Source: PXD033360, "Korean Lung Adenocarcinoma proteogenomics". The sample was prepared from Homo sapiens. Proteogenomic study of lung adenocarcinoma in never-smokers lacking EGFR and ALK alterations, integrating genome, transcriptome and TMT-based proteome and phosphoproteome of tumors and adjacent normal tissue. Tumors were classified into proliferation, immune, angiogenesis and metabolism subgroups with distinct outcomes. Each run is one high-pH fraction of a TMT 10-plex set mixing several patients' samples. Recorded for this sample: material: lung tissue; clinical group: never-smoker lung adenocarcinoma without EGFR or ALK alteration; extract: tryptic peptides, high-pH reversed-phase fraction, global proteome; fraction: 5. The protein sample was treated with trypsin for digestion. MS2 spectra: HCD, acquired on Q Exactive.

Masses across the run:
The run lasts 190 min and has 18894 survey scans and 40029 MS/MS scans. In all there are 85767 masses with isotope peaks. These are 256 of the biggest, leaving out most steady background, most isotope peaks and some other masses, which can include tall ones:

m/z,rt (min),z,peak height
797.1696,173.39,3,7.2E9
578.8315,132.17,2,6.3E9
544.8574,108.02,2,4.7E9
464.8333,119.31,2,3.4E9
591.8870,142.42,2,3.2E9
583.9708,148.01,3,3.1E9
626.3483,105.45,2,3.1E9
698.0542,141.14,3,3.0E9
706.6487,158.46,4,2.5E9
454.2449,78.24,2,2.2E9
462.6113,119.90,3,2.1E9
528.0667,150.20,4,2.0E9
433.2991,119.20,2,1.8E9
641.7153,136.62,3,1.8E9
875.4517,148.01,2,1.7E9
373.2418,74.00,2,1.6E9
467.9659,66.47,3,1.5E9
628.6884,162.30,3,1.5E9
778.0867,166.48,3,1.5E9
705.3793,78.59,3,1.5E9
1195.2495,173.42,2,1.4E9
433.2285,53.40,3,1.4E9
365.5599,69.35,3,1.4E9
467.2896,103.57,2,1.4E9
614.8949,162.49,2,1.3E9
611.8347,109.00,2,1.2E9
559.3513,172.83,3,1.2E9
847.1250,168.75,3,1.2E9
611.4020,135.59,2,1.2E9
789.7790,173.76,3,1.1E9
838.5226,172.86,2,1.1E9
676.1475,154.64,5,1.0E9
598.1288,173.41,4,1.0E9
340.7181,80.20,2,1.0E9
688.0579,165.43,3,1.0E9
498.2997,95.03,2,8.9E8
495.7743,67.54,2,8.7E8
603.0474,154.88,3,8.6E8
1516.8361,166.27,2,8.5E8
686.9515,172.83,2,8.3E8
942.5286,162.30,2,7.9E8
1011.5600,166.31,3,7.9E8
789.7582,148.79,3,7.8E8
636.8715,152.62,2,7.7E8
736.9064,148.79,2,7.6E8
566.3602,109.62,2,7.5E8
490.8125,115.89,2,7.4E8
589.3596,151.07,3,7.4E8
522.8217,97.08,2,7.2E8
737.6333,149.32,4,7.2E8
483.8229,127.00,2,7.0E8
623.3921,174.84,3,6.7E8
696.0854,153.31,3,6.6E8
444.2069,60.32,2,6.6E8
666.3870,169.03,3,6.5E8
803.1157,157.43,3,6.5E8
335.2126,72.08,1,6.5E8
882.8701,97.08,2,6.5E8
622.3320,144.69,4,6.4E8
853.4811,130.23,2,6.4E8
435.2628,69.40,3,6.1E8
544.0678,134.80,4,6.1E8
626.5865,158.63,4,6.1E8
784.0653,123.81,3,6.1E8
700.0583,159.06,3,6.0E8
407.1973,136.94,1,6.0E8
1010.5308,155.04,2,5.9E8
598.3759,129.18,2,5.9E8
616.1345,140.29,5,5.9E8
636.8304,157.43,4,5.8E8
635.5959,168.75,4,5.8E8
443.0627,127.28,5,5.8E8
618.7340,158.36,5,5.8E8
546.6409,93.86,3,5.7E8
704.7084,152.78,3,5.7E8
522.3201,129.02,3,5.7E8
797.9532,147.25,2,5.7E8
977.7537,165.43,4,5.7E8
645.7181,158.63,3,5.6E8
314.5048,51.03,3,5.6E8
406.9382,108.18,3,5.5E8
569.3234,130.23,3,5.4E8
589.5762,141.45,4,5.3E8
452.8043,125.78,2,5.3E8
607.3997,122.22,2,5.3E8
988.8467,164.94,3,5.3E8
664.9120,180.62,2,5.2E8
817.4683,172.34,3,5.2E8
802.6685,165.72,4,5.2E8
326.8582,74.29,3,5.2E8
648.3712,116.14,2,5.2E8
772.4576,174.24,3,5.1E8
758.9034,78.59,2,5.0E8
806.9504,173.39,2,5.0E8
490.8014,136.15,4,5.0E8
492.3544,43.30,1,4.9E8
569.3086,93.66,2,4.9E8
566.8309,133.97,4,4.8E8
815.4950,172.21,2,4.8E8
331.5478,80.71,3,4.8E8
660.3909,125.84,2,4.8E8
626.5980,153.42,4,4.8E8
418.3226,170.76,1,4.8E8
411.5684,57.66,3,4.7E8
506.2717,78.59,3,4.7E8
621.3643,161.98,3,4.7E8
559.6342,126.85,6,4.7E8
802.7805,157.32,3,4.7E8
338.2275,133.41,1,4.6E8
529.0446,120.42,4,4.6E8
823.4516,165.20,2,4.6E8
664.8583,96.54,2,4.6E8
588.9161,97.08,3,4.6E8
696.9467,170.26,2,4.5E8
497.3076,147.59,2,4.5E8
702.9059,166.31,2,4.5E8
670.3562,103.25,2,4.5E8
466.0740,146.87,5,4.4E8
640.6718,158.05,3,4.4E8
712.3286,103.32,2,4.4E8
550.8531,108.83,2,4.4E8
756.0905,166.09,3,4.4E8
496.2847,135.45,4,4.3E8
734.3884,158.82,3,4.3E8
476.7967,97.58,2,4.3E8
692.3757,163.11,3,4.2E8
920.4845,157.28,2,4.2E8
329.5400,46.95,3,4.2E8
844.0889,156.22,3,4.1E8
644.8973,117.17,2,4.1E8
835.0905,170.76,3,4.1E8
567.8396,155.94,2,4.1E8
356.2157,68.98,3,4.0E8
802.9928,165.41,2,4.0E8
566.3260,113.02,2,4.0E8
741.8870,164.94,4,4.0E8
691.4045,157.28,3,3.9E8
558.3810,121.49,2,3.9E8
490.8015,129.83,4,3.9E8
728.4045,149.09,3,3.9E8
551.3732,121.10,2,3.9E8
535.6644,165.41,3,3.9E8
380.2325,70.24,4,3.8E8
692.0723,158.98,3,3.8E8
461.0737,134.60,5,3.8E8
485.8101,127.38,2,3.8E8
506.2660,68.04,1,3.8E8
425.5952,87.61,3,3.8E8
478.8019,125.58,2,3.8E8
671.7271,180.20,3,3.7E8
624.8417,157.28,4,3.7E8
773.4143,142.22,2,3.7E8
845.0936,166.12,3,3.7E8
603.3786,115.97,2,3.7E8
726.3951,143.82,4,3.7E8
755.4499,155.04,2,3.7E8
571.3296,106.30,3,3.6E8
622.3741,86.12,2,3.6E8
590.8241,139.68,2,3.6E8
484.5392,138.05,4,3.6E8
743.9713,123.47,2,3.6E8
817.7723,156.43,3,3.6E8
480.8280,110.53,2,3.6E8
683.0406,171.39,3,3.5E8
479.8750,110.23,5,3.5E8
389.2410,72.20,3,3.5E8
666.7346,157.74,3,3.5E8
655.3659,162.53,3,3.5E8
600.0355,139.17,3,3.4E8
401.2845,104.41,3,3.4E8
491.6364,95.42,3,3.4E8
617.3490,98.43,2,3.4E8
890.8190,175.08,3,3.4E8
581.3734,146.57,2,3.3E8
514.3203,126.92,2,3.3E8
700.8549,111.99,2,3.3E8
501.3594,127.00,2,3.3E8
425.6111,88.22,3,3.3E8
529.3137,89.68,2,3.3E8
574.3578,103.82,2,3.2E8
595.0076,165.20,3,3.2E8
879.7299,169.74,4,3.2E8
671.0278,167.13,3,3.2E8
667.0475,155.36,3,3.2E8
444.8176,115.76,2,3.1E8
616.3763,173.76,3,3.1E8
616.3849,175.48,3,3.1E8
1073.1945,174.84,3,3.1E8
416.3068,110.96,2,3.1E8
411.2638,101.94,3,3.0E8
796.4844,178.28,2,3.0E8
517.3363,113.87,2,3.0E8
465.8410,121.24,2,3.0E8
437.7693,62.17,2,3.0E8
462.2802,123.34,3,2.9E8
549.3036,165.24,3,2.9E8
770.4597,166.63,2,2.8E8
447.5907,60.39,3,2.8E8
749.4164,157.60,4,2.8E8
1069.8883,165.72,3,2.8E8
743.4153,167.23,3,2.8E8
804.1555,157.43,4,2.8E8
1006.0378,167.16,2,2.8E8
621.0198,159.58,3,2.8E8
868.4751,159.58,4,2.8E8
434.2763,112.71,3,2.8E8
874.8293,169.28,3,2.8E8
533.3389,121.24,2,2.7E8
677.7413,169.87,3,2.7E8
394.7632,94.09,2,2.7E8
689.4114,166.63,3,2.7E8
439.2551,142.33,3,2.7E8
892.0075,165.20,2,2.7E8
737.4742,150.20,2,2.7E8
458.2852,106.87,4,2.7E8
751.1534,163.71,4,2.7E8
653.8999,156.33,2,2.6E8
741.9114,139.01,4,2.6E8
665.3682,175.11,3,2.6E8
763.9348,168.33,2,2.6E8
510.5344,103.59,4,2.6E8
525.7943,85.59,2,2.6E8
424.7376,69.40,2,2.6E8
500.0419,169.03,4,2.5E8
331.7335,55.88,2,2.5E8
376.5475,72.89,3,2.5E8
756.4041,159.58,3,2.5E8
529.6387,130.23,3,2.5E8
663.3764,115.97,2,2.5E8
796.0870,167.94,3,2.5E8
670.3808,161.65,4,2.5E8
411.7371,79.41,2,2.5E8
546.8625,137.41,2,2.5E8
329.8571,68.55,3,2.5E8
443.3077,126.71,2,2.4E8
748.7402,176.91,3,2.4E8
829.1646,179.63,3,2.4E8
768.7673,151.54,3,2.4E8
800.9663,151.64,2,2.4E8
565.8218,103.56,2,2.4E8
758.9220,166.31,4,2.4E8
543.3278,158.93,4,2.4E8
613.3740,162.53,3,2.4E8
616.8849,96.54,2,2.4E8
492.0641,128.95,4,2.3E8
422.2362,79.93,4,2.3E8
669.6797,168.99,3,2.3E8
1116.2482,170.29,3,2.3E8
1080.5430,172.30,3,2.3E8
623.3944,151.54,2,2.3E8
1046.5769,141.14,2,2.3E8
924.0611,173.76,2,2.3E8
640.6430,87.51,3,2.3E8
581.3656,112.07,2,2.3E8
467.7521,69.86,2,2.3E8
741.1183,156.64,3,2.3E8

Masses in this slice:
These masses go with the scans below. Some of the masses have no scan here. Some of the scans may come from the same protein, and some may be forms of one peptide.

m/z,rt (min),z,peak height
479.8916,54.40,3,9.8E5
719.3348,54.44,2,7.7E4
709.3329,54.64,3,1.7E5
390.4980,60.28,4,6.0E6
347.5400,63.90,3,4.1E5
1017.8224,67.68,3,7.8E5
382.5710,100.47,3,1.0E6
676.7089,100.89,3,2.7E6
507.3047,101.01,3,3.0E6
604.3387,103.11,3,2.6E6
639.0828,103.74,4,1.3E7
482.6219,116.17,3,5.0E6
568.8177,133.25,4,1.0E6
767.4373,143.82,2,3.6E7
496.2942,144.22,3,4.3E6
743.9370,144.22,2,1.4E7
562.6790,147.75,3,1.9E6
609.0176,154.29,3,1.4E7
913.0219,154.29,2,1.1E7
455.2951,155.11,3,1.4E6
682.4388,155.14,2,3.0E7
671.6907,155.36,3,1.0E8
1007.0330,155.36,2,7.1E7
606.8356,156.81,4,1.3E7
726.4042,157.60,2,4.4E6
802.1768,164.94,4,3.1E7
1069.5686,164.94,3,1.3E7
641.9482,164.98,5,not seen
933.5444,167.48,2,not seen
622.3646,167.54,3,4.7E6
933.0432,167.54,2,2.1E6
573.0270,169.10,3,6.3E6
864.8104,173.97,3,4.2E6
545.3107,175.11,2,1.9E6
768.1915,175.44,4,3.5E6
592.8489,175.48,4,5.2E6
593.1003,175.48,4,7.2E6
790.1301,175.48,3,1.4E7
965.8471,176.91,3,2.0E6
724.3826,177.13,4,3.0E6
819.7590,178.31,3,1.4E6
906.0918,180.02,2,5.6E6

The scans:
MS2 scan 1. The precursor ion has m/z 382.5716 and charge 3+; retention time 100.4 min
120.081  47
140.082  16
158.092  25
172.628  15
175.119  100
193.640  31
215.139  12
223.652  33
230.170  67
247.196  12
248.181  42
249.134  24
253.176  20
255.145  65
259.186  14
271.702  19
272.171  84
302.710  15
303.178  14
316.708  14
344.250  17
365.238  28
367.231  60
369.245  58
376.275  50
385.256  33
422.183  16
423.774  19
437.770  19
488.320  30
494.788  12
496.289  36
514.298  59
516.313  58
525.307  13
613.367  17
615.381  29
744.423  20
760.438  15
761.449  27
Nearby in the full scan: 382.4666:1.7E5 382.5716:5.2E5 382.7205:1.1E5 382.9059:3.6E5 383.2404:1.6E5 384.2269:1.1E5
Best hit: [TMT6plex]-RFVEIPR (confidence 0.99)
Fragment annotation: imm F 120.081 | y1-NH3 158.092 | y1 175.119 | b1^2 193.640 | intact tag 230.170 | y2-NH3 255.145 | y2 272.171 | b3^2 316.708 | y3 385.256 | b5^2 437.770 | y4-H2O 496.289 | y4 514.298 | b2-NH3 516.313 | y5 613.367 | b3-NH3 615.381 | b4-NH3 744.423 | y6 760.438 | b4 761.449

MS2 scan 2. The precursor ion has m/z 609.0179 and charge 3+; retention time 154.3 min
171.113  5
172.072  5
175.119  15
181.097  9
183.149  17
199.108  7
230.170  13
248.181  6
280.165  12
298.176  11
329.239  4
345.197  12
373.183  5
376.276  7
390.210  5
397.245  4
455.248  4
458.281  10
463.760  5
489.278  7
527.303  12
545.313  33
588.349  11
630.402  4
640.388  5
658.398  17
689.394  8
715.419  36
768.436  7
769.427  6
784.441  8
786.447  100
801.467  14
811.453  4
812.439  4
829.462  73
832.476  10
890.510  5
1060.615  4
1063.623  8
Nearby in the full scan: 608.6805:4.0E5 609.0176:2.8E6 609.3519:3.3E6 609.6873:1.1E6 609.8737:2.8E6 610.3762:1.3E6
Best hit: [TMT6plex]-DLSIGNPIPTVVSGAR (confidence 0.99)
Fragment annotation: int(IG) 171.113 | int(GN) 172.072 | y1 175.119 | int(PT-H2O) 181.097 | int(PT) 199.108 | intact tag 230.170 | int(PTV-H2O) 280.165 | int(PTV) 298.176 | b1 345.197 | y4-NH3 373.183 | y4 390.210 | int(PTVV) 397.245 | b2 458.281 | y5 489.278 | b3-H2O 527.303 | b3 545.313 | y6 588.349 | a4 630.402 | b4-H2O 640.388 | b4 658.398 | y7 689.394 | b5 715.419 | y8-H2O 768.436 | y8-NH3 769.427 | y8 786.447 | a6 801.467 | b6-H2O 811.453 | b6-NH3 812.439 | b6 829.462

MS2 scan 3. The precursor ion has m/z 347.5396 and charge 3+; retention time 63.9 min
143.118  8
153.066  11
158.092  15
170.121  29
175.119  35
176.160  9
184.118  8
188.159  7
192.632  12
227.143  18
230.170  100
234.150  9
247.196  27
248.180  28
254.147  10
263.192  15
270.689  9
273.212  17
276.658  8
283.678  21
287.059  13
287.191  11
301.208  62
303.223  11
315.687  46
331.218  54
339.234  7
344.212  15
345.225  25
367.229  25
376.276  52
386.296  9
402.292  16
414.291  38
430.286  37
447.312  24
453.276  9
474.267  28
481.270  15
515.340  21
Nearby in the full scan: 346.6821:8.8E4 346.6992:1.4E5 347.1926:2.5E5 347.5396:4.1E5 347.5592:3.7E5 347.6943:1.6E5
Best hit: [TMT6plex]-TVHEGLR (confidence 0.75)
Fragment annotation: y1-NH3 158.092 | y1 175.119 | intact tag 230.170 | a1 303.223 | b1 331.218 | y3 345.225 | a2 402.292 | b2 430.286 | y4 474.267

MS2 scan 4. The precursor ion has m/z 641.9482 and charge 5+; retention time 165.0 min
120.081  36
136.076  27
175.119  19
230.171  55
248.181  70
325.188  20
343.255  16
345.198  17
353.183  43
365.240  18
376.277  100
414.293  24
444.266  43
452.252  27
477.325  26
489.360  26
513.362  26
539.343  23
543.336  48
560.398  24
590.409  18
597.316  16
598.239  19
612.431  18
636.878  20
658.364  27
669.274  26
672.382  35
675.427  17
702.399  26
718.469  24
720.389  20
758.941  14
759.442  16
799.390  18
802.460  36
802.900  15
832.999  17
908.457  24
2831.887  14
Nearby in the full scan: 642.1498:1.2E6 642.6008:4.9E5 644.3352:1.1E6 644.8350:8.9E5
Best hit: [TMT6plex]-DVVENGETADQTLSLMEQLRGEALK[TMT6plex] via the M+1 peak (confidence 0.75) / [TMT6plex]-DVVEN[Deamidated]GETADQTLSLMEQLRGEALK[TMT6plex] (confidence 0.10)
The extra dalton could be deamidation or an isotope peak.
Fragment annotation, taking the likeliest candidate: intact tag 230.171 | b1 345.198 | y1 376.277 | b2 444.266 | y2 489.360 | b3 543.336 | y3 560.398 | y9^2 636.878 | b4 672.382 | y10^2 702.399 | y11^2 758.941 | y11^2 isotope 759.442 | y12^2 802.460

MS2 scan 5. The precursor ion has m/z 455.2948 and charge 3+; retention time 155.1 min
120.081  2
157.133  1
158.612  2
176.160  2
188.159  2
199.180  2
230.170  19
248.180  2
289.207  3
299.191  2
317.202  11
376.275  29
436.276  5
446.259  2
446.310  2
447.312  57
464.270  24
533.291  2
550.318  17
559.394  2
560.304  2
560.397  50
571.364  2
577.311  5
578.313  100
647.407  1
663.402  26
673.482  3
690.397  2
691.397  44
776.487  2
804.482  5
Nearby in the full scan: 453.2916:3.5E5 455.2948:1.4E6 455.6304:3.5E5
Best hit: [TMT6plex]-SFNLIIAK[TMT6plex] (confidence 0.99)
Fragment annotation: imm F 120.081 | intact tag 230.170 | a1 289.207 | b1 317.202 | y1 376.275 | a2 436.276 | b2-H2O 446.259 | y2 447.312 | b2 464.270 | a3 550.318 | b3-H2O 560.304 | y3 560.397 | b3 578.313 | a4 663.402 | y4 673.482 | b4 691.397 | a5 776.487 | b5 804.482

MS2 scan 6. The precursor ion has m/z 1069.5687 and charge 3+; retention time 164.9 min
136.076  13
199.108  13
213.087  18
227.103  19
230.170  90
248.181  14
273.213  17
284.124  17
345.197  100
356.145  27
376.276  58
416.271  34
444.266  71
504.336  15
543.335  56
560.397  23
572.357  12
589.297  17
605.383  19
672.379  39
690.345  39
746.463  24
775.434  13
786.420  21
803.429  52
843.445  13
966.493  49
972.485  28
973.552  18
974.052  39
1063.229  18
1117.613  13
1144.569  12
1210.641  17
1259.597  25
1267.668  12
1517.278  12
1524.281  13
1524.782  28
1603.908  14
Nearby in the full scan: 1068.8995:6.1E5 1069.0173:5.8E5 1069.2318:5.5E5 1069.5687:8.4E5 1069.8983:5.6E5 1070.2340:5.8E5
Best hit: [TMT6plex]-DVVENGETADQTLSLMEQLRGEALK[TMT6plex] via the M+2 peak (confidence 0.98)
Fragment annotation: intact tag 230.170 | b1 345.197 | y1 376.276 | a2 416.271 | b2 444.266 | b3 543.335 | y3 560.397 | y8^2 572.357 | b4 672.379 | y5 746.463 | b5 786.420 | b6 843.445 | b7 972.485 | y15^2 973.552 | y15^2 isotope 974.052 | precursor-NH3^3 1063.229 | b9 1144.569 | b10 1259.597 | y12 1603.908

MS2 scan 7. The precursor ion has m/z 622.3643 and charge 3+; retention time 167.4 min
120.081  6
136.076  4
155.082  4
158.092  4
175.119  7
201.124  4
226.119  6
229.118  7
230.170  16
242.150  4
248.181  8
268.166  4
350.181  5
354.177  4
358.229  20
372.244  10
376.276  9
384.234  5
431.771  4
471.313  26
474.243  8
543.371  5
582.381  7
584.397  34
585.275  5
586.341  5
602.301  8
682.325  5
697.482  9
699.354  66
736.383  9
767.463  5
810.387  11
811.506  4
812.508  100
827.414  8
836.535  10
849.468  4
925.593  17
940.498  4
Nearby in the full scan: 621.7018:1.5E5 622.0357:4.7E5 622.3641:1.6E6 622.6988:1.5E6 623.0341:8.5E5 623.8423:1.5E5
Best hit: [TMT6plex]-QLLLDILQPQQNGR (confidence 0.99)
Fragment annotation: y1-NH3 158.092 | y1 175.119 | int(LD-CO) 201.124 | int(QP) 226.119 | int(LD) 229.118 | intact tag 230.170 | int(LQ) 242.150 | y6^2 350.181 | int(QPQ) 354.177 | b1 358.229 | b2 471.313 | y4 474.243 | b3 584.397 | y5-NH3 585.275 | y5 602.301 | y6-NH3 682.325 | b4 697.482 | y6 699.354 | y7-NH3 810.387 | b5 812.508 | y7 827.414 | b6 925.593 | y8 940.498

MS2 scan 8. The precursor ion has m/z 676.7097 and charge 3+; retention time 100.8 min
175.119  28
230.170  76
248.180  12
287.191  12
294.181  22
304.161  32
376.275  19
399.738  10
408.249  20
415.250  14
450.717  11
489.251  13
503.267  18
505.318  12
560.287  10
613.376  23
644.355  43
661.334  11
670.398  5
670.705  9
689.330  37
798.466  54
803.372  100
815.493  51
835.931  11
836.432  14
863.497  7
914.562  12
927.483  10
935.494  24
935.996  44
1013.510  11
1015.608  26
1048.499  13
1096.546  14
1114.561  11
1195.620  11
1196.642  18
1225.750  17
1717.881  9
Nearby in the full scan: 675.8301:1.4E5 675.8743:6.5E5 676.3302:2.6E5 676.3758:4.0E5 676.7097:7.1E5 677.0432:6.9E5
Best hit: [TMT6plex]-GSEGENPLTVPGREK[TMT6plex] (confidence 0.99)
Fragment annotation: intact tag 230.170 | b1 287.191 | y1 376.275 | y5-NH3^2 399.738 | y5^2 408.249 | b3 503.267 | y2 505.318 | b4 560.287 | y9^2 613.376 | a5 661.334 | y10^2 670.398 | precursor-H2O^3 670.705 | b5 689.330 | y5-NH3 798.466 | b6 803.372 | y5 815.493 | y6 914.562 | b8 1013.510 | y7 1015.608 | b9-H2O 1096.546 | b9 1114.561 | b10-H2O 1195.620 | y9 1225.750

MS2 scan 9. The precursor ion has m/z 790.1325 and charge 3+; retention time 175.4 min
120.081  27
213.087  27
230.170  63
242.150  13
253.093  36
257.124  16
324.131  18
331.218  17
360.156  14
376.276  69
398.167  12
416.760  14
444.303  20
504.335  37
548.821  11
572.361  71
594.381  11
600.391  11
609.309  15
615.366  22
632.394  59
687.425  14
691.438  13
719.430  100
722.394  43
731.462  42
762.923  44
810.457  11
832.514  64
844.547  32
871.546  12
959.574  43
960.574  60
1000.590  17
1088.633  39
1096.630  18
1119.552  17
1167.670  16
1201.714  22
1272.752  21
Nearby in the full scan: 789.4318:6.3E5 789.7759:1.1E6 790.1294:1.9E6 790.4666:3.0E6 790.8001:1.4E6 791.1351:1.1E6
Best hit: [TMT6plex]-TLQFIQQLAHDLVQQK[TMT6plex] (confidence 0.99)
Fragment annotation: imm F 120.081 | intact tag 230.170 | int(LQ) 242.150 | int(HD) 253.093 | int(QQ) 257.124 | int(AHD) 324.131 | b1 331.218 | y1 376.276 | b2 444.303 | y2 504.335 | y7^2 548.821 | b3 572.361 | y3-NH3 615.366 | y3 632.394 | a4 691.438 | b4 719.430 | y4 731.462 | b11^2 762.923 | b12-H2O^2 810.457 | b5 832.514 | y5 844.547 | y6 959.574 | b6 960.574 | b7 1088.633 | y7 1096.630 | y8 1167.670 | b8 1201.714 | b9 1272.752

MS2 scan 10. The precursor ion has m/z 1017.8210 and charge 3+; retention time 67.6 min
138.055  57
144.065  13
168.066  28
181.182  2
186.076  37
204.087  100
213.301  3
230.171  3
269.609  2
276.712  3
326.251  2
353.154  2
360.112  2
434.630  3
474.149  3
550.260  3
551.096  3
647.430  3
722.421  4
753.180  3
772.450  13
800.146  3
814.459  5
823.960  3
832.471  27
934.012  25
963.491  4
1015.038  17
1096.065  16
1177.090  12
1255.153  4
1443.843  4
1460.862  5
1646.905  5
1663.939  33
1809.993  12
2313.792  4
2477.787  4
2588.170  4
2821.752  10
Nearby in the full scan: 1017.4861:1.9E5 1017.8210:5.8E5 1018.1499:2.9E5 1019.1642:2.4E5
Best hit: not identified

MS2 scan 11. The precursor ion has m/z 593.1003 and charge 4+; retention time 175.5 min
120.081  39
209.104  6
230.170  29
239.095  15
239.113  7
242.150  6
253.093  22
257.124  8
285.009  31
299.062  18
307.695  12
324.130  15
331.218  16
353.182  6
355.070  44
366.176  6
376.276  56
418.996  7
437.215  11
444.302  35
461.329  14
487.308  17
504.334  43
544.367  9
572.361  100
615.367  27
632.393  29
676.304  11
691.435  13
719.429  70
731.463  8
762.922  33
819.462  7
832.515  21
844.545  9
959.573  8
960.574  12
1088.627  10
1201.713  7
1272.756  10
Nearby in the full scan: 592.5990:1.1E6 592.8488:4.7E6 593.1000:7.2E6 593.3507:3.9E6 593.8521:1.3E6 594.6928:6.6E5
Best hit: [TMT6plex]-TLQFIQQLAHDLVQQK[TMT6plex] via the M+1 peak (confidence 0.99)
Fragment annotation: imm F 120.081 | int(AH) 209.104 | intact tag 230.170 | int(LQ) 242.150 | int(HD) 253.093 | int(QQ) 257.124 | int(AHD) 324.130 | b1 331.218 | int(HDL) 366.176 | y1 376.276 | int(LAHD) 437.215 | b2 444.302 | y2-NH3 487.308 | y2 504.334 | a3 544.367 | b3 572.361 | y3-NH3 615.367 | y3 632.393 | a4 691.435 | b4 719.429 | y4 731.463 | b11^2 762.922 | b12^2 819.462 | b5 832.515 | y5 844.545 | y6 959.573 | b6 960.574 | b7 1088.627 | b8 1201.713 | b9 1272.756

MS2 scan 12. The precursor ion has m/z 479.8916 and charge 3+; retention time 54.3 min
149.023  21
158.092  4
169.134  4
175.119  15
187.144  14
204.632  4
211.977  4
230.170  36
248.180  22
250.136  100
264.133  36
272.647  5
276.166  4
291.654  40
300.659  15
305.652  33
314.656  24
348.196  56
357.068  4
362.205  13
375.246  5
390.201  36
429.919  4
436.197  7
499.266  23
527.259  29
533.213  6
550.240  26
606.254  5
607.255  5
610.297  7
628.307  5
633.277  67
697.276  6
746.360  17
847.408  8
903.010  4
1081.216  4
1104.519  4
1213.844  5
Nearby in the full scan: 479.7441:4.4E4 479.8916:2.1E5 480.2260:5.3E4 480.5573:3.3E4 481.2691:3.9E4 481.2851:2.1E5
Best hit: [TMT6plex]-C[Carbamidomethyl]HTIM[Oxidation]NC[Carbamidomethyl]TR (confidence 0.99)
Fragment annotation: y1-NH3 158.092 | y1 175.119 | intact tag 230.170 | b2^2 264.133 | y2 276.166 | b3-H2O^2 305.652 | b3^2 314.656 | a1 362.205 | b1 390.201 | y3 436.197 | a2 499.266 | b2 527.259 | y4-NH3 533.213 | y4 550.240 | b3-H2O 610.297 | b3 628.307 | y5-CH4SO 633.277 | y5 697.276 | y6-CH4SO 746.360 | y7-CH4SO 847.408

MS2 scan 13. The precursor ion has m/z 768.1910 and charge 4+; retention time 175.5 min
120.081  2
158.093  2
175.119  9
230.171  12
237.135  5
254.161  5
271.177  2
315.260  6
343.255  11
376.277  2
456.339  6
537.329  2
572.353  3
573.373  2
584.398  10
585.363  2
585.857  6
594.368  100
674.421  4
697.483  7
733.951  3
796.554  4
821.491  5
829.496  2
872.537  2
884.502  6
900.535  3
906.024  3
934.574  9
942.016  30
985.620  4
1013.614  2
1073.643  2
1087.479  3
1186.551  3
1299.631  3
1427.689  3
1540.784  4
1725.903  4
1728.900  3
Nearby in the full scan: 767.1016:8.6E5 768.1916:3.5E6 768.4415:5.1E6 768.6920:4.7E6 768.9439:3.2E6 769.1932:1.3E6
Best hit: [TMT6plex]-ILQLVATGAVRDWDDPRLFTLTALR (confidence 0.99)
Fragment annotation: imm F 120.081 | y1-NH3 158.093 | y1 175.119 | intact tag 230.171 | int(PR) 254.161 | y2-NH3 271.177 | a1 315.260 | b1 343.255 | b2 456.339 | y9-NH3^2 537.329 | y5 573.373 | b3 584.398 | y10-H2O^2 585.363 | y10-NH3^2 585.857 | y10^2 594.368 | y6 674.421 | b4 697.483 | b12^2 733.951 | b5 796.554 | y7 821.491 | b14^2 884.502 | y8 934.574 | b15^2 942.016 | y9-NH3 1073.643

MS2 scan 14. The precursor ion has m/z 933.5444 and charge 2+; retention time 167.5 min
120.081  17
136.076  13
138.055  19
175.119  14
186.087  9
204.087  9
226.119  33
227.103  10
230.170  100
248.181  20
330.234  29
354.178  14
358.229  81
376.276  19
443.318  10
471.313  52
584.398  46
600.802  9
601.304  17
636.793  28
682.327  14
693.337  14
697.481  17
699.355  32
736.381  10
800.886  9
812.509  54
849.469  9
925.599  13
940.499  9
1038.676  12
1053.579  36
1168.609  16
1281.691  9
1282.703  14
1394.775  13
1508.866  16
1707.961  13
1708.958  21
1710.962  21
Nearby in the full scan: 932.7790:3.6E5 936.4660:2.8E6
Best hit: [TMT6plex]-QLLLDILQPQQNGR via the M+1 peak (confidence 0.99)
Fragment annotation: y1 175.119 | int(QP) 226.119 | intact tag 230.170 | a1 330.234 | int(QPQ) 354.178 | b1 358.229 | a2 443.318 | b2 471.313 | b3 584.398 | y6-NH3 682.327 | b4 697.481 | y6 699.355 | b5 812.509 | b6 925.599 | y8 940.499 | b7 1038.676 | y9 1053.579 | y10 1168.609 | y11 1281.691 | y11 isotope 1282.703 | y12 1394.775

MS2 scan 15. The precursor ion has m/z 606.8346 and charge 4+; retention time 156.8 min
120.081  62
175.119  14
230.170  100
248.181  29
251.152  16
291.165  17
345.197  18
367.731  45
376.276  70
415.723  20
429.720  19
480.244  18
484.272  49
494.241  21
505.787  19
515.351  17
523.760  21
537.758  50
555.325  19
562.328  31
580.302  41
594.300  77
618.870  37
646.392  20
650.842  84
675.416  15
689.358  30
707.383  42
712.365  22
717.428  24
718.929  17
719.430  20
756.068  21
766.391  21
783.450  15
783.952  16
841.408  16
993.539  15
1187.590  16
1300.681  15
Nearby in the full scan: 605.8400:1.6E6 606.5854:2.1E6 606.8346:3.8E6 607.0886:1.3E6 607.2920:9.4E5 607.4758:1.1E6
Best hit: [TMT6plex]-DRPMEESLLLFEAMRK[TMT6plex] via the M+1 peak (confidence 0.99)
Fragment annotation: imm F 120.081 | intact tag 230.170 | b2^2 251.152 | b3-NH3^2 291.165 | b1 345.197 | y4^2 367.731 | y1 376.276 | b5^2 429.720 | b2-NH3 484.272 | b6^2 494.241 | y6^2 505.787 | y2-NH3 515.351 | b7^2 537.758 | y7^2 562.328 | b8^2 594.300 | y8^2 618.870 | y3-NH3 646.392 | b9^2 650.842 | y9^2 675.416 | b10^2 707.383 | b4-NH3 712.365 | y4-NH3 717.428 | y10^2 718.929 | y10^2 isotope 719.430 | y11^2 783.450 | y11^2 isotope 783.952 | b5-NH3 841.408 | y6-NH3 993.539 | b8 1187.590 | b9 1300.681

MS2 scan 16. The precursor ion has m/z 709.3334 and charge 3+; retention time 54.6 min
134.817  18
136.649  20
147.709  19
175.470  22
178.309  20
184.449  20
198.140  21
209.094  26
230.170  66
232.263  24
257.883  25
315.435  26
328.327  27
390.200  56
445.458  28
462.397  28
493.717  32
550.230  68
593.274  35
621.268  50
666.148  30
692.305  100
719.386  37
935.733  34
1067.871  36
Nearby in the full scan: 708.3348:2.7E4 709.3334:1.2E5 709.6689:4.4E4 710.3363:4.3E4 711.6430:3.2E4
Best hit: no peptide assigned

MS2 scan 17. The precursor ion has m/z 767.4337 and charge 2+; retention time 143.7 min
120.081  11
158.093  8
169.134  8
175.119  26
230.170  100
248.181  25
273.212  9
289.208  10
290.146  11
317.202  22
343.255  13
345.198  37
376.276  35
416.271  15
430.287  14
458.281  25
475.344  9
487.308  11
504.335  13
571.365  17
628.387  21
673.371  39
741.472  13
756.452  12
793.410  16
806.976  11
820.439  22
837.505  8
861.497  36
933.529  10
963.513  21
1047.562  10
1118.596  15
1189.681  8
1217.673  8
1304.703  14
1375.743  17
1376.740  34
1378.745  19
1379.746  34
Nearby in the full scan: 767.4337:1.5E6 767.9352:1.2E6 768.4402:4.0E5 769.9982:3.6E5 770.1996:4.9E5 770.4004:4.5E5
Best hit: [TMT6plex]-SVAADFIQQGIR (confidence 0.99)
Fragment annotation: imm F 120.081 | y1-NH3 158.093 | y1 175.119 | intact tag 230.170 | a1 289.208 | b1 317.202 | b2 416.271 | b3 487.308 | b5 673.371 | b6 820.439 | y7 861.497 | b7 933.529 | y9 1047.562 | y10 1118.596 | y11 1217.673

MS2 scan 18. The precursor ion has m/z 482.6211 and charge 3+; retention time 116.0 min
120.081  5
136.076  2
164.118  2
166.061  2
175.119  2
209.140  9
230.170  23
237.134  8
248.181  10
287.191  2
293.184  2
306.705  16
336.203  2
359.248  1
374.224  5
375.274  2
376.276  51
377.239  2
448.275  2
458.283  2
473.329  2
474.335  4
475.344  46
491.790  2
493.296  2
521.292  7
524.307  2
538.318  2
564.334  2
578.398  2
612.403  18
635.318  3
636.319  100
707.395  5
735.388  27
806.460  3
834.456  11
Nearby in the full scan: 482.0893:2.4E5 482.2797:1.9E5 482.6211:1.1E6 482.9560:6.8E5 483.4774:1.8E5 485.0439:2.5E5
Best hit: [TMT6plex]-GSFDVVHVK[TMT6plex] (confidence 0.99)
Fragment annotation: imm F 120.081 | int(VH-CO) 209.140 | intact tag 230.170 | int(VH) 237.134 | b1 287.191 | y3^2 306.705 | int(VVH) 336.203 | y1-NH3 359.248 | b2 374.224 | y1 376.276 | y2 475.344 | a3 493.296 | b3 521.292 | y3 612.403 | b4 636.319 | a5 707.395 | b5 735.388 | a6 806.460 | b6 834.456

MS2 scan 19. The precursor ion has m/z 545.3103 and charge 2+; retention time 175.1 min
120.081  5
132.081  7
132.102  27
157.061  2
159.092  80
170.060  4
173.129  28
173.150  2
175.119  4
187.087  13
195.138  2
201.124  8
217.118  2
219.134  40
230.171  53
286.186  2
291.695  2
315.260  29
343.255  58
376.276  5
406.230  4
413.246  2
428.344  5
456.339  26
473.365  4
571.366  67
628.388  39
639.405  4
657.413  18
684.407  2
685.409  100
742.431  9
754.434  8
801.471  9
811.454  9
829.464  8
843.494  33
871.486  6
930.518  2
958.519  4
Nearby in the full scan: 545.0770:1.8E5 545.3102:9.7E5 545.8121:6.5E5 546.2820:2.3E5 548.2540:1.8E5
Best hit: [TMT6plex]-IIDGGWSL (confidence 0.99)
Fragment annotation: y1 132.102 | imm W 159.092 | y2-H2O 201.124 | y2 219.134 | intact tag 230.171 | a1 315.260 | b1 343.255 | a2 428.344 | b2 456.339 | b3 571.366 | b4 628.388 | a5 657.413 | b5 685.409 | a6 843.494 | b6 871.486 | b7 958.519

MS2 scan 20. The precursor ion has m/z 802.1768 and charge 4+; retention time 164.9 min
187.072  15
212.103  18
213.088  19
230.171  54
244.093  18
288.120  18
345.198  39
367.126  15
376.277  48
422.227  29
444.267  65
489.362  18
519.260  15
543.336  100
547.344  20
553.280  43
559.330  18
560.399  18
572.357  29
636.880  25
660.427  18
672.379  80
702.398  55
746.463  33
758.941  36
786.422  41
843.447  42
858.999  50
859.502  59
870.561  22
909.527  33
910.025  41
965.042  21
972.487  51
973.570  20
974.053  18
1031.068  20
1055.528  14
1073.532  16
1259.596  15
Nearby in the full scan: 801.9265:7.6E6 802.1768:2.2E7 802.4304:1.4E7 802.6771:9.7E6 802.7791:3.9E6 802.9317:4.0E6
Best hit: [TMT6plex]-DVVENGETADQTLSLMEQLRGEALK[TMT6plex] via the M+1 peak (confidence 0.99)
Fragment annotation: int(GE) 187.072 | intact tag 230.171 | int(EN) 244.093 | int(GET) 288.120 | b1 345.198 | y1 376.277 | b2 444.267 | y2 489.362 | b3 543.336 | y3 560.399 | y8^2 572.357 | y9^2 636.880 | b4 672.379 | y10^2 702.398 | y5 746.463 | y11^2 758.941 | b5 786.422 | b6 843.447 | y13^2 858.999 | y13^2 isotope 859.502 | y14^2 909.527 | y14^2 isotope 910.025 | y15-NH3^2 965.042 | b7 972.487 | y16^2 1031.068 | b8-H2O 1055.528 | b8 1073.532 | b10 1259.596

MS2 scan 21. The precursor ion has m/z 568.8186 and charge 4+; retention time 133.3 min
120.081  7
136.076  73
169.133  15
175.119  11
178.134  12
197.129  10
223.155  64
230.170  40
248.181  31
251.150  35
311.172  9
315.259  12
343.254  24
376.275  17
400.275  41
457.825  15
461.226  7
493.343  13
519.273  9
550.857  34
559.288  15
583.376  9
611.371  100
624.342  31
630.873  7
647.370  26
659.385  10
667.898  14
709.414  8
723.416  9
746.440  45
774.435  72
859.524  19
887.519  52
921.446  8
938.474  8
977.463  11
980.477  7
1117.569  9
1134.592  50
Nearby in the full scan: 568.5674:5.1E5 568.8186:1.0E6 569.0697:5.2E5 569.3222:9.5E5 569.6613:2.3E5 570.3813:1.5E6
Best hit: [TMT6plex]-LGPNYLHIPVNC[Carbamidomethyl]PYRAR via the M+3 peak (confidence 0.65)
Fragment annotation: imm Y 136.076 | y1 175.119 | intact tag 230.170 | int(PVN) 311.172 | a1 315.259 | b1 343.254 | b2 400.275 | a4 583.376 | b4 611.371 | a5 746.440 | b5 774.435 | a6 859.524 | b6 887.519

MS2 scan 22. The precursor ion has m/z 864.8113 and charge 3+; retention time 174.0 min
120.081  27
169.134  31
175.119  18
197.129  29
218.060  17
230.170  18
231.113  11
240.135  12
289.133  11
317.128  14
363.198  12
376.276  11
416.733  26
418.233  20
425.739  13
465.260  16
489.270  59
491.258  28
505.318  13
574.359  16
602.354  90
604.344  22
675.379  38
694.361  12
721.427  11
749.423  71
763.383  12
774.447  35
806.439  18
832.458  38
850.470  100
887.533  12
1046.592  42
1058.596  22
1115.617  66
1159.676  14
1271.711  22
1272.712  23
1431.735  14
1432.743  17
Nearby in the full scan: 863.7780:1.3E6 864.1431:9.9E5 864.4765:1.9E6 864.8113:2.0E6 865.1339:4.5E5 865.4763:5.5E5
Best hit: [TMT6plex]-GMAIFTPVIC[Carbamidomethyl]GVGGNLVAIQTSR via the M+2 peak (confidence 0.99)
Fragment annotation: imm F 120.081 | int(PV-CO) 169.134 | y1 175.119 | int(PV) 197.129 | int(C[Carbamidomethyl]G) 218.060 | intact tag 230.170 | int(C[Carbamidomethyl]GV) 317.128 | y3 363.198 | b2 418.233 | b3 489.270 | y4 491.258 | a4 574.359 | b4 602.354 | y5 604.344 | y6 675.379 | a5 721.427 | b5 749.423 | y7 774.447 | b6-H2O 832.458 | b6 850.470 | y8 887.533 | b8 1046.592 | y10 1058.596 | y11 1115.617 | b9 1159.676 | y13 1271.711 | y13 isotope 1272.712 | y14 1431.735 | y14 isotope 1432.743

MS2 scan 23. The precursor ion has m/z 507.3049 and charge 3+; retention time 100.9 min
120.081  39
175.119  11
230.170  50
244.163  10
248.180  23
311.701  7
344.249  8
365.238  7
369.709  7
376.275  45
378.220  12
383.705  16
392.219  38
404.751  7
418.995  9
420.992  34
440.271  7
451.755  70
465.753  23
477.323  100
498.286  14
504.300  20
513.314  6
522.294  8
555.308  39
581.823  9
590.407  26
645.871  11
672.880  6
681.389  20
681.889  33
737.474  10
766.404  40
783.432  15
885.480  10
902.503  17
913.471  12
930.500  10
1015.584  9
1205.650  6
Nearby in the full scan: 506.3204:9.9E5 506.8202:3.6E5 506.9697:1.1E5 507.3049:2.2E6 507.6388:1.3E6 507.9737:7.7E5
Best hit: [TMT6plex]-REGPNFITK[TMT6plex] (confidence 0.99)
Fragment annotation: imm F 120.081 | intact tag 230.170 | y1 376.275 | b5-NH3^2 383.705 | b5^2 392.219 | b6^2 465.753 | y2 477.323 | b2-NH3 498.286 | b7^2 522.294 | b3-NH3 555.308 | y3 590.407 | y4 737.474 | b5-NH3 766.404 | b5 783.432 | a6 902.503 | b6-NH3 913.471 | b6 930.500

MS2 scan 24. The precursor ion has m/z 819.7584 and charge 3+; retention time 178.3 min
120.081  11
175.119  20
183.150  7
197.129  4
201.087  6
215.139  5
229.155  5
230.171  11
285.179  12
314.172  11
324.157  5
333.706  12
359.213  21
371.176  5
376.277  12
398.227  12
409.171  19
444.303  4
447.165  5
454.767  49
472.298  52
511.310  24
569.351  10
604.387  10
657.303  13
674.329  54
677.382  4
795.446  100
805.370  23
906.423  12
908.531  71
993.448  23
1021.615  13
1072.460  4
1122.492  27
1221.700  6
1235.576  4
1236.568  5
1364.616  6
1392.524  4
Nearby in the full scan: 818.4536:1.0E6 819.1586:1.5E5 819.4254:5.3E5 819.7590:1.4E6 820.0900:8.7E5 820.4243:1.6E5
Best hit: [TMT6plex]-ELPPELLAEIESTMPLC[Carbamidomethyl]ER via the M+1 peak (confidence 0.99)
Fragment annotation: y1 175.119 | int(AE) 201.087 | intact tag 230.171 | int(LAE) 314.172 | int(PPE) 324.157 | b1 359.213 | int(PLC[Carbamidomethyl]) 371.176 | a2 444.303 | y3-NH3 447.165 | b2 472.298 | b3 569.351 | y5-NH3 657.303 | y5 674.329 | b5 795.446 | y6 805.370 | y7 906.423 | b6 908.531 | y8 993.448 | b7 1021.615 | y9 1122.492 | b9 1221.700 | y10 1235.576 | y10 isotope 1236.568 | y11 1364.616

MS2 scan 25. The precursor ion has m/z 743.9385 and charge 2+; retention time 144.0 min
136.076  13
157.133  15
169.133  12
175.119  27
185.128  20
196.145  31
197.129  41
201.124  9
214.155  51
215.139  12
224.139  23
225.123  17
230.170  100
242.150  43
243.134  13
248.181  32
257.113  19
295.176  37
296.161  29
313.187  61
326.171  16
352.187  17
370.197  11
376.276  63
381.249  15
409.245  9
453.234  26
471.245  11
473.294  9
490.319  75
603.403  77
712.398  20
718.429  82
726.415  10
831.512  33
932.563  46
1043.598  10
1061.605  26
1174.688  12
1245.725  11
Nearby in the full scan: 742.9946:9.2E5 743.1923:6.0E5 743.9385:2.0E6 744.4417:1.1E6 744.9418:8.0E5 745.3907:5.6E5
Best hit: QLALETIDINK[TMT6plex] (confidence 0.99)
Fragment annotation: int(LA-CO) 157.133 | int(LA) 185.128 | int(TI-H2O) 197.129 | a2 214.155 | int(TI) 215.139 | b2-H2O 224.139 | b2-NH3 225.123 | intact tag 230.170 | b2 242.150 | int(LE) 243.134 | b3-H2O 295.176 | b3-NH3 296.161 | b3 313.187 | y1 376.276 | b4-NH3 409.245 | y2-NH3 473.294 | y2 490.319 | y3 603.403 | y4 718.429 | y5 831.512 | y6 932.563 | y7-H2O 1043.598 | y7 1061.605 | y8 1174.688 | y9 1245.725

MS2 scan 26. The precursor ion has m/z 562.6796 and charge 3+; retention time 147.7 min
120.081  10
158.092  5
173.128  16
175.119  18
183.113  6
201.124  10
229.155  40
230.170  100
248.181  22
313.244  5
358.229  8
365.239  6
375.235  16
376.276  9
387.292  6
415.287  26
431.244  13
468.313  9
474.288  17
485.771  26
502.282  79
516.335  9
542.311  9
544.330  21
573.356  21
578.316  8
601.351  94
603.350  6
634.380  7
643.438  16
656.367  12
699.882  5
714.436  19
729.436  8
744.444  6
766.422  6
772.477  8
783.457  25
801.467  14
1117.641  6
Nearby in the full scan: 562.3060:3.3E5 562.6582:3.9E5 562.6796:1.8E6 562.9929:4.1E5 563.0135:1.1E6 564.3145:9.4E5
Best hit: [TMT6plex]-GGSAVISLEGK[TMT6plex]PL (confidence 0.99)
Fragment annotation: int(IS-CO) 173.128 | int(IS-H2O) 183.113 | int(IS) 201.124 | y2 229.155 | intact tag 230.170 | int(GK[TMT6plex]-CO) 387.292 | int(GK[TMT6plex]) 415.287 | b3 431.244 | a4 474.288 | b4 502.282 | int(EGK[TMT6plex]) 544.330 | a5 573.356 | b5 601.351 | y4 643.438 | b6 714.436 | b11^2 729.436 | y5 772.477 | b7-H2O 783.457 | b7 801.467

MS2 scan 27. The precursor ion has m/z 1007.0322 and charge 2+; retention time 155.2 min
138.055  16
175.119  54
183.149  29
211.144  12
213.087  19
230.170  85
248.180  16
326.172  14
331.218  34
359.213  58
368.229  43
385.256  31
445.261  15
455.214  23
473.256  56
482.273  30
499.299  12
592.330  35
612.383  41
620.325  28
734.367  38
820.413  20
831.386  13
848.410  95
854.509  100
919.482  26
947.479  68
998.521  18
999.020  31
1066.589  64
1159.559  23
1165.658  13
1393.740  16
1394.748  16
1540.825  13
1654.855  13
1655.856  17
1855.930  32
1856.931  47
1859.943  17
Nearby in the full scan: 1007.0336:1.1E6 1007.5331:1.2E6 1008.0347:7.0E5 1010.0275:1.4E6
Best hit: [TMT6plex]-ENFNNVPDLELNPIR (confidence 0.99)
Fragment annotation: y1 175.119 | int(PI-CO) 183.149 | int(PI) 211.144 | int(PD) 213.087 | intact tag 230.170 | int(PDL) 326.172 | a1 331.218 | b1 359.213 | y3-NH3 368.229 | y3 385.256 | a2 445.261 | int(PDLE) 455.214 | b2 473.256 | y4-NH3 482.273 | y4 499.299 | a3 592.330 | y5 612.383 | b3 620.325 | b4 734.367 | a5 820.413 | b5-NH3 831.386 | b5 848.410 | y7 854.509 | a6 919.482 | b6 947.479 | precursor-NH3^2 998.521 | precursor-NH3^2 isotope 999.020 | y9 1066.589 | b8 1159.559 | y10 1165.658 | y12 1393.740 | y12 isotope 1394.748 | y13 1540.825 | y14 1654.855 | y14 isotope 1655.856

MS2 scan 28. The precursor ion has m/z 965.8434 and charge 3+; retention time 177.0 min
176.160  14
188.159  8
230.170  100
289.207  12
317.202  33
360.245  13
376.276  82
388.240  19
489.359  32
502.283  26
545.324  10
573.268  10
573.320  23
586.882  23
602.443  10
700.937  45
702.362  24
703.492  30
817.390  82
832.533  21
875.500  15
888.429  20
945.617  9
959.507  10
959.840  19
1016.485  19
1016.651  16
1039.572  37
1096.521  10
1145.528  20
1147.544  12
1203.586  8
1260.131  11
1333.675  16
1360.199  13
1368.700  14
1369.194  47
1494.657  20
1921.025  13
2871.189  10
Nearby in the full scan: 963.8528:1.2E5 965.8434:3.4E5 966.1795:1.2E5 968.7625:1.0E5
Best hit: [TMT6plex]-SANAEDAQEFSDVERAIETLIK[TMT6plex] via the M+1 peak (confidence 0.99)
Fragment annotation: intact tag 230.170 | a1 289.207 | b1 317.202 | a2 360.245 | y1 376.276 | b2 388.240 | y2 489.359 | b3 502.283 | a4 545.324 | b4 573.320 | y8^2 586.882 | y3 602.443 | y10^2 700.937 | b5 702.362 | y4 703.492 | b6 817.390 | y5 832.533 | y13^2 875.500 | b7 888.429 | y6 945.617 | precursor-H2O^3 959.507 | precursor-NH3^3 959.840 | b8 1016.485 | y7 1016.651 | y16^2 1039.572 | b18^2 1096.521 | b9 1145.528 | b20^2 1203.586 | b21^2 1260.131 | b12 1494.657

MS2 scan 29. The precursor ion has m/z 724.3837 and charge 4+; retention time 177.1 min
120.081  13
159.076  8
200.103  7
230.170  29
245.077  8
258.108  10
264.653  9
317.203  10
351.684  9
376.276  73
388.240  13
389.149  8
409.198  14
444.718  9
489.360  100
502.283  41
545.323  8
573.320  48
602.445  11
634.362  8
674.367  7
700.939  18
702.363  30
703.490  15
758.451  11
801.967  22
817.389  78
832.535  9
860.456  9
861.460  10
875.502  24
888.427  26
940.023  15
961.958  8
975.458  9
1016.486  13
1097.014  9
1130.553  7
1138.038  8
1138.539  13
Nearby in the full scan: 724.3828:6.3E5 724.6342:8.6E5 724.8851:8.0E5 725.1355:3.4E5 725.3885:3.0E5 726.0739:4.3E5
Best hit: [TMT6plex]-SANAEDAQEFSDVERAIETLIK[TMT6plex] (confidence 0.99)
Fragment annotation: imm F 120.081 | int(AQ) 200.103 | intact tag 230.170 | int(ED) 245.077 | int(QE) 258.108 | b1 317.203 | y1 376.276 | b2 388.240 | y2 489.360 | b3 502.283 | a4 545.323 | b4 573.320 | y3 602.445 | a5 674.367 | y10^2 700.939 | b5 702.363 | y4 703.490 | y11^2 758.451 | y12^2 801.967 | b6 817.389 | y5 832.535 | y13^2 875.502 | b7 888.427 | y14^2 940.023 | b16^2 975.458 | b8 1016.486 | b19-H2O^2 1138.038 | b19-NH3^2 1138.539

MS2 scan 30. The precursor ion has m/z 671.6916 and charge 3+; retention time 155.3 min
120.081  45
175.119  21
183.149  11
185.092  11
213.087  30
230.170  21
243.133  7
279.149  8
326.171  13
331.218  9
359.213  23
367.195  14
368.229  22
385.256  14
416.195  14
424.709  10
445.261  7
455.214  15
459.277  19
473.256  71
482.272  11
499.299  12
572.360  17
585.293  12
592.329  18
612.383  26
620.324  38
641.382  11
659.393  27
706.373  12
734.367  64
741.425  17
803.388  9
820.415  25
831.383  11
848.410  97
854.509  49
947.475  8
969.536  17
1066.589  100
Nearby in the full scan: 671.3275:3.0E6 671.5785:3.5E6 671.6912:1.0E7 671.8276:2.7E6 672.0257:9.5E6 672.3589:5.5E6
Same neutral mass as scan 27, in a different charge state and at about the same time. Shared peaks include scan 27's b5, b6, y1, y3, y4, y5, y7 and y9.
Best hit: [TMT6plex]-ENFNNVPDLELNPIR (confidence 0.99)
Fragment annotation: imm F 120.081 | y1 175.119 | int(PD-CO) 185.092 | int(PD) 213.087 | intact tag 230.170 | int(LE) 243.133 | int(PDL) 326.171 | a1 331.218 | b1 359.213 | y3-NH3 368.229 | y3 385.256 | a2 445.261 | int(PDLE) 455.214 | b2 473.256 | y4-NH3 482.272 | y4 499.299 | a3 592.329 | y5 612.383 | b3 620.324 | a4 706.373 | b4 734.367 | y6 741.425 | a5 820.415 | b5-NH3 831.383 | b5 848.410 | y7 854.509 | b6 947.475 | y8 969.536 | y9 1066.589

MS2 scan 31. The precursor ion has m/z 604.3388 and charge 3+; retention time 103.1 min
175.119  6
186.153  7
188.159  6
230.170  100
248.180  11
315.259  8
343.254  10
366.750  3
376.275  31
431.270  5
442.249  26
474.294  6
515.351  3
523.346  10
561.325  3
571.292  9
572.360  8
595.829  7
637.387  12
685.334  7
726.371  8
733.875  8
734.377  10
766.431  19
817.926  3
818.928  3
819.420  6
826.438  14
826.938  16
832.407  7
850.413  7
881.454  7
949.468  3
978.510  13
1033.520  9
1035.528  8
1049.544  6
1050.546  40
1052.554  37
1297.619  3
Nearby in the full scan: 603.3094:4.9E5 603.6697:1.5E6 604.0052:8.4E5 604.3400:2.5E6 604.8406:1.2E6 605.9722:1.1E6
Best hit: [TMT6plex]-LMSSGNEESLRK[TMT6plex] via the M+2 peak (confidence 0.99)
Fragment annotation: intact tag 230.170 | a1 315.259 | b1 343.254 | y4^2 366.750 | y1 376.275 | y5^2 431.270 | b2 474.294 | y2-NH3 515.351 | b3 561.325 | y11^2 733.875 | y11^2 isotope 734.377 | b6 819.420

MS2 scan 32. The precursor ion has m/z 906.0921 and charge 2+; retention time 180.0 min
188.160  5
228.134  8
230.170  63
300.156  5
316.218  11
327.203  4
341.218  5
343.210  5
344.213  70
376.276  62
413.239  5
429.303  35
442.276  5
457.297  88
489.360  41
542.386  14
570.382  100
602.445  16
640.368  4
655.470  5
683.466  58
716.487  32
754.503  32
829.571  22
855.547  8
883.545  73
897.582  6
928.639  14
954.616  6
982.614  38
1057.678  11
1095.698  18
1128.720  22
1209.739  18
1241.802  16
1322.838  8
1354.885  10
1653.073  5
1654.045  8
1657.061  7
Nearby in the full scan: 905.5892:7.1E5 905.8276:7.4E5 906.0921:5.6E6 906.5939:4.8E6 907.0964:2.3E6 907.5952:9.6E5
Best hit: [TMT6plex]-NLLLAEVINIIK[TMT6plex] (confidence 0.99)
Fragment annotation: int(IN) 228.134 | intact tag 230.170 | int(AEV) 300.156 | a1 316.218 | int(VIN) 327.203 | int(INI) 341.218 | b1 344.213 | y1 376.276 | int(LAEV) 413.239 | a2 429.303 | b2 457.297 | y2 489.360 | a3 542.386 | b3 570.382 | y3 602.445 | a4 655.470 | b4 683.466 | y4 716.487 | b5 754.503 | y5 829.571 | a6 855.547 | b6 883.545 | precursor-NH3^2 897.582 | y6 928.639 | a7 954.616 | b7 982.614 | y7 1057.678 | b8 1095.698 | y8 1128.720 | b9 1209.739 | y9 1241.802 | y10 1354.885

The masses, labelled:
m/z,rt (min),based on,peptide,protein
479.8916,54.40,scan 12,[TMT6plex]-C[Carbamidomethyl]HTIM[Oxidation]NC[Carbamidomethyl]TR,SDHB
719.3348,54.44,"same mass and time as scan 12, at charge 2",[TMT6plex]-C[Carbamidomethyl]HTIM[Oxidation]NC[Carbamidomethyl]TR,SDHB
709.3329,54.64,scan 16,unknown,-
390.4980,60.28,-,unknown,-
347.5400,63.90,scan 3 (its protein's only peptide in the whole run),[TMT6plex]-TVHEGLR (uncertain),"SFMBT1, if the peptide is right (rests on one peptide)"
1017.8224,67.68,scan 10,unknown,-
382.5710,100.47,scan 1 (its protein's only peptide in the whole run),[TMT6plex]-RFVEIPR,TAF6L (rests on one peptide)
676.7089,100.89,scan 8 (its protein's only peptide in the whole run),[TMT6plex]-GSEGENPLTVPGREK[TMT6plex],RAB11FIP1 (rests on one peptide)
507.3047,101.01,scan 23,[TMT6plex]-REGPNFITK[TMT6plex],PHKB
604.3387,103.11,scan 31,[TMT6plex]-LMSSGNEESLRK[TMT6plex] via the M+2 peak,CPT2
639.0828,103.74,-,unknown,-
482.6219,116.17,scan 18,[TMT6plex]-GSFDVVHVK[TMT6plex],RPS4X (or a close relative)
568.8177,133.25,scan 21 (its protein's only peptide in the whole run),[TMT6plex]-LGPNYLHIPVNC[Carbamidomethyl]PYRAR via the M+3 peak (uncertain),"CAT, if the peptide is right (rests on one peptide)"
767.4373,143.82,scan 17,[TMT6plex]-SVAADFIQQGIR,BDH2
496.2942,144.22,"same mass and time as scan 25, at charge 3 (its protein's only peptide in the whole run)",QLALETIDINK[TMT6plex],SF3A2 (rests on one peptide)
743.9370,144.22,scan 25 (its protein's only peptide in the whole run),QLALETIDINK[TMT6plex],SF3A2 (rests on one peptide)
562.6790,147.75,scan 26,[TMT6plex]-GGSAVISLEGK[TMT6plex]PL,CFL1
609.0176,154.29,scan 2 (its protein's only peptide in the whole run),[TMT6plex]-DLSIGNPIPTVVSGAR,SCAF4 (rests on one peptide)
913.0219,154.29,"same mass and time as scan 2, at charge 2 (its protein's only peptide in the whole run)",[TMT6plex]-DLSIGNPIPTVVSGAR,SCAF4 (rests on one peptide)
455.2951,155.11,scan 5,[TMT6plex]-SFNLIIAK[TMT6plex],CPT2
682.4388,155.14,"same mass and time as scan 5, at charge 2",[TMT6plex]-SFNLIIAK[TMT6plex],CPT2
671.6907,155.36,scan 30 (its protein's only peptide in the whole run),[TMT6plex]-ENFNNVPDLELNPIR,TESC (rests on one peptide)
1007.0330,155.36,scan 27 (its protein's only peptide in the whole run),[TMT6plex]-ENFNNVPDLELNPIR,TESC (rests on one peptide)
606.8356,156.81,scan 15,[TMT6plex]-DRPMEESLLLFEAMRK[TMT6plex] via the M+1 peak,QARS1
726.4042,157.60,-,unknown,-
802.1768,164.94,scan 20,[TMT6plex]-DVVENGETADQTLSLMEQLRGEALK[TMT6plex] via the M+1 peak,QARS1
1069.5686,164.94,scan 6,[TMT6plex]-DVVENGETADQTLSLMEQLRGEALK[TMT6plex] via the M+2 peak,QARS1
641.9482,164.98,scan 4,[TMT6plex]-DVVENGETADQTLSLMEQLRGEALK[TMT6plex] via the M+1 peak (uncertain),QARS1
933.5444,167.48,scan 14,[TMT6plex]-QLLLDILQPQQNGR via the M+1 peak,PHKB
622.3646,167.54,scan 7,[TMT6plex]-QLLLDILQPQQNGR,PHKB
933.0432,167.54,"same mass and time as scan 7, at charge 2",[TMT6plex]-QLLLDILQPQQNGR,PHKB
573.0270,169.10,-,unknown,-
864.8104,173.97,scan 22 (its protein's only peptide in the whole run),[TMT6plex]-GMAIFTPVIC[Carbamidomethyl]GVGGNLVAIQTSR via the M+2 peak,SLC41A3 (rests on one peptide)
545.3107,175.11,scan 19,[TMT6plex]-IIDGGWSL,BDH2
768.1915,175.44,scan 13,[TMT6plex]-ILQLVATGAVRDWDDPRLFTLTALR,QARS1
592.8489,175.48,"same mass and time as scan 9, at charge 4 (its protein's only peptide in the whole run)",[TMT6plex]-TLQFIQQLAHDLVQQK[TMT6plex],ZZEF1 (rests on one peptide)
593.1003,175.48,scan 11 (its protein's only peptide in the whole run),[TMT6plex]-TLQFIQQLAHDLVQQK[TMT6plex] via the M+1 peak,ZZEF1 (rests on one peptide)
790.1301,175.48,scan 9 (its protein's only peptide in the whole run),[TMT6plex]-TLQFIQQLAHDLVQQK[TMT6plex],ZZEF1 (rests on one peptide)
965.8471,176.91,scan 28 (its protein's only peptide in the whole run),[TMT6plex]-SANAEDAQEFSDVERAIETLIK[TMT6plex] via the M+1 peak,S100A14 (rests on one peptide)
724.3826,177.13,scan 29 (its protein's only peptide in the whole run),[TMT6plex]-SANAEDAQEFSDVERAIETLIK[TMT6plex],S100A14 (rests on one peptide)
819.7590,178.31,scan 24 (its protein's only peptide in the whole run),[TMT6plex]-ELPPELLAEIESTMPLC[Carbamidomethyl]ER via the M+1 peak,NIPBL (rests on one peptide)
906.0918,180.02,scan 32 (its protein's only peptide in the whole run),[TMT6plex]-NLLLAEVINIIK[TMT6plex],ABAT (rests on one peptide)

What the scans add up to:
- Scans 4, 6, 13, 15 and 20: 3 peptides of Glutamine--tRNA ligase (QARS1, P47897). These scans cover residues 206-230, 377-392 and 499-523 of its 775 residues.
- Scans 5 and 31: 2 peptides of Carnitine O-palmitoyltransferase 2, mitochondrial (CPT2, P23786). These scans cover residues 306-317 and 355-362 of its 658 residues.
- Scans 7, 14 and 23: 2 peptides of Phosphorylase b kinase regulatory subunit beta (PHKB, Q93100). These scans cover residues 750-758 and 909-922 of its 1093 residues.
- Scans 17 and 19: 2 peptides of Dehydrogenase/reductase SDR family member 6 (BDH2, Q9BUT1). These scans cover residues 160-171 and 238-245 of its 245 residues.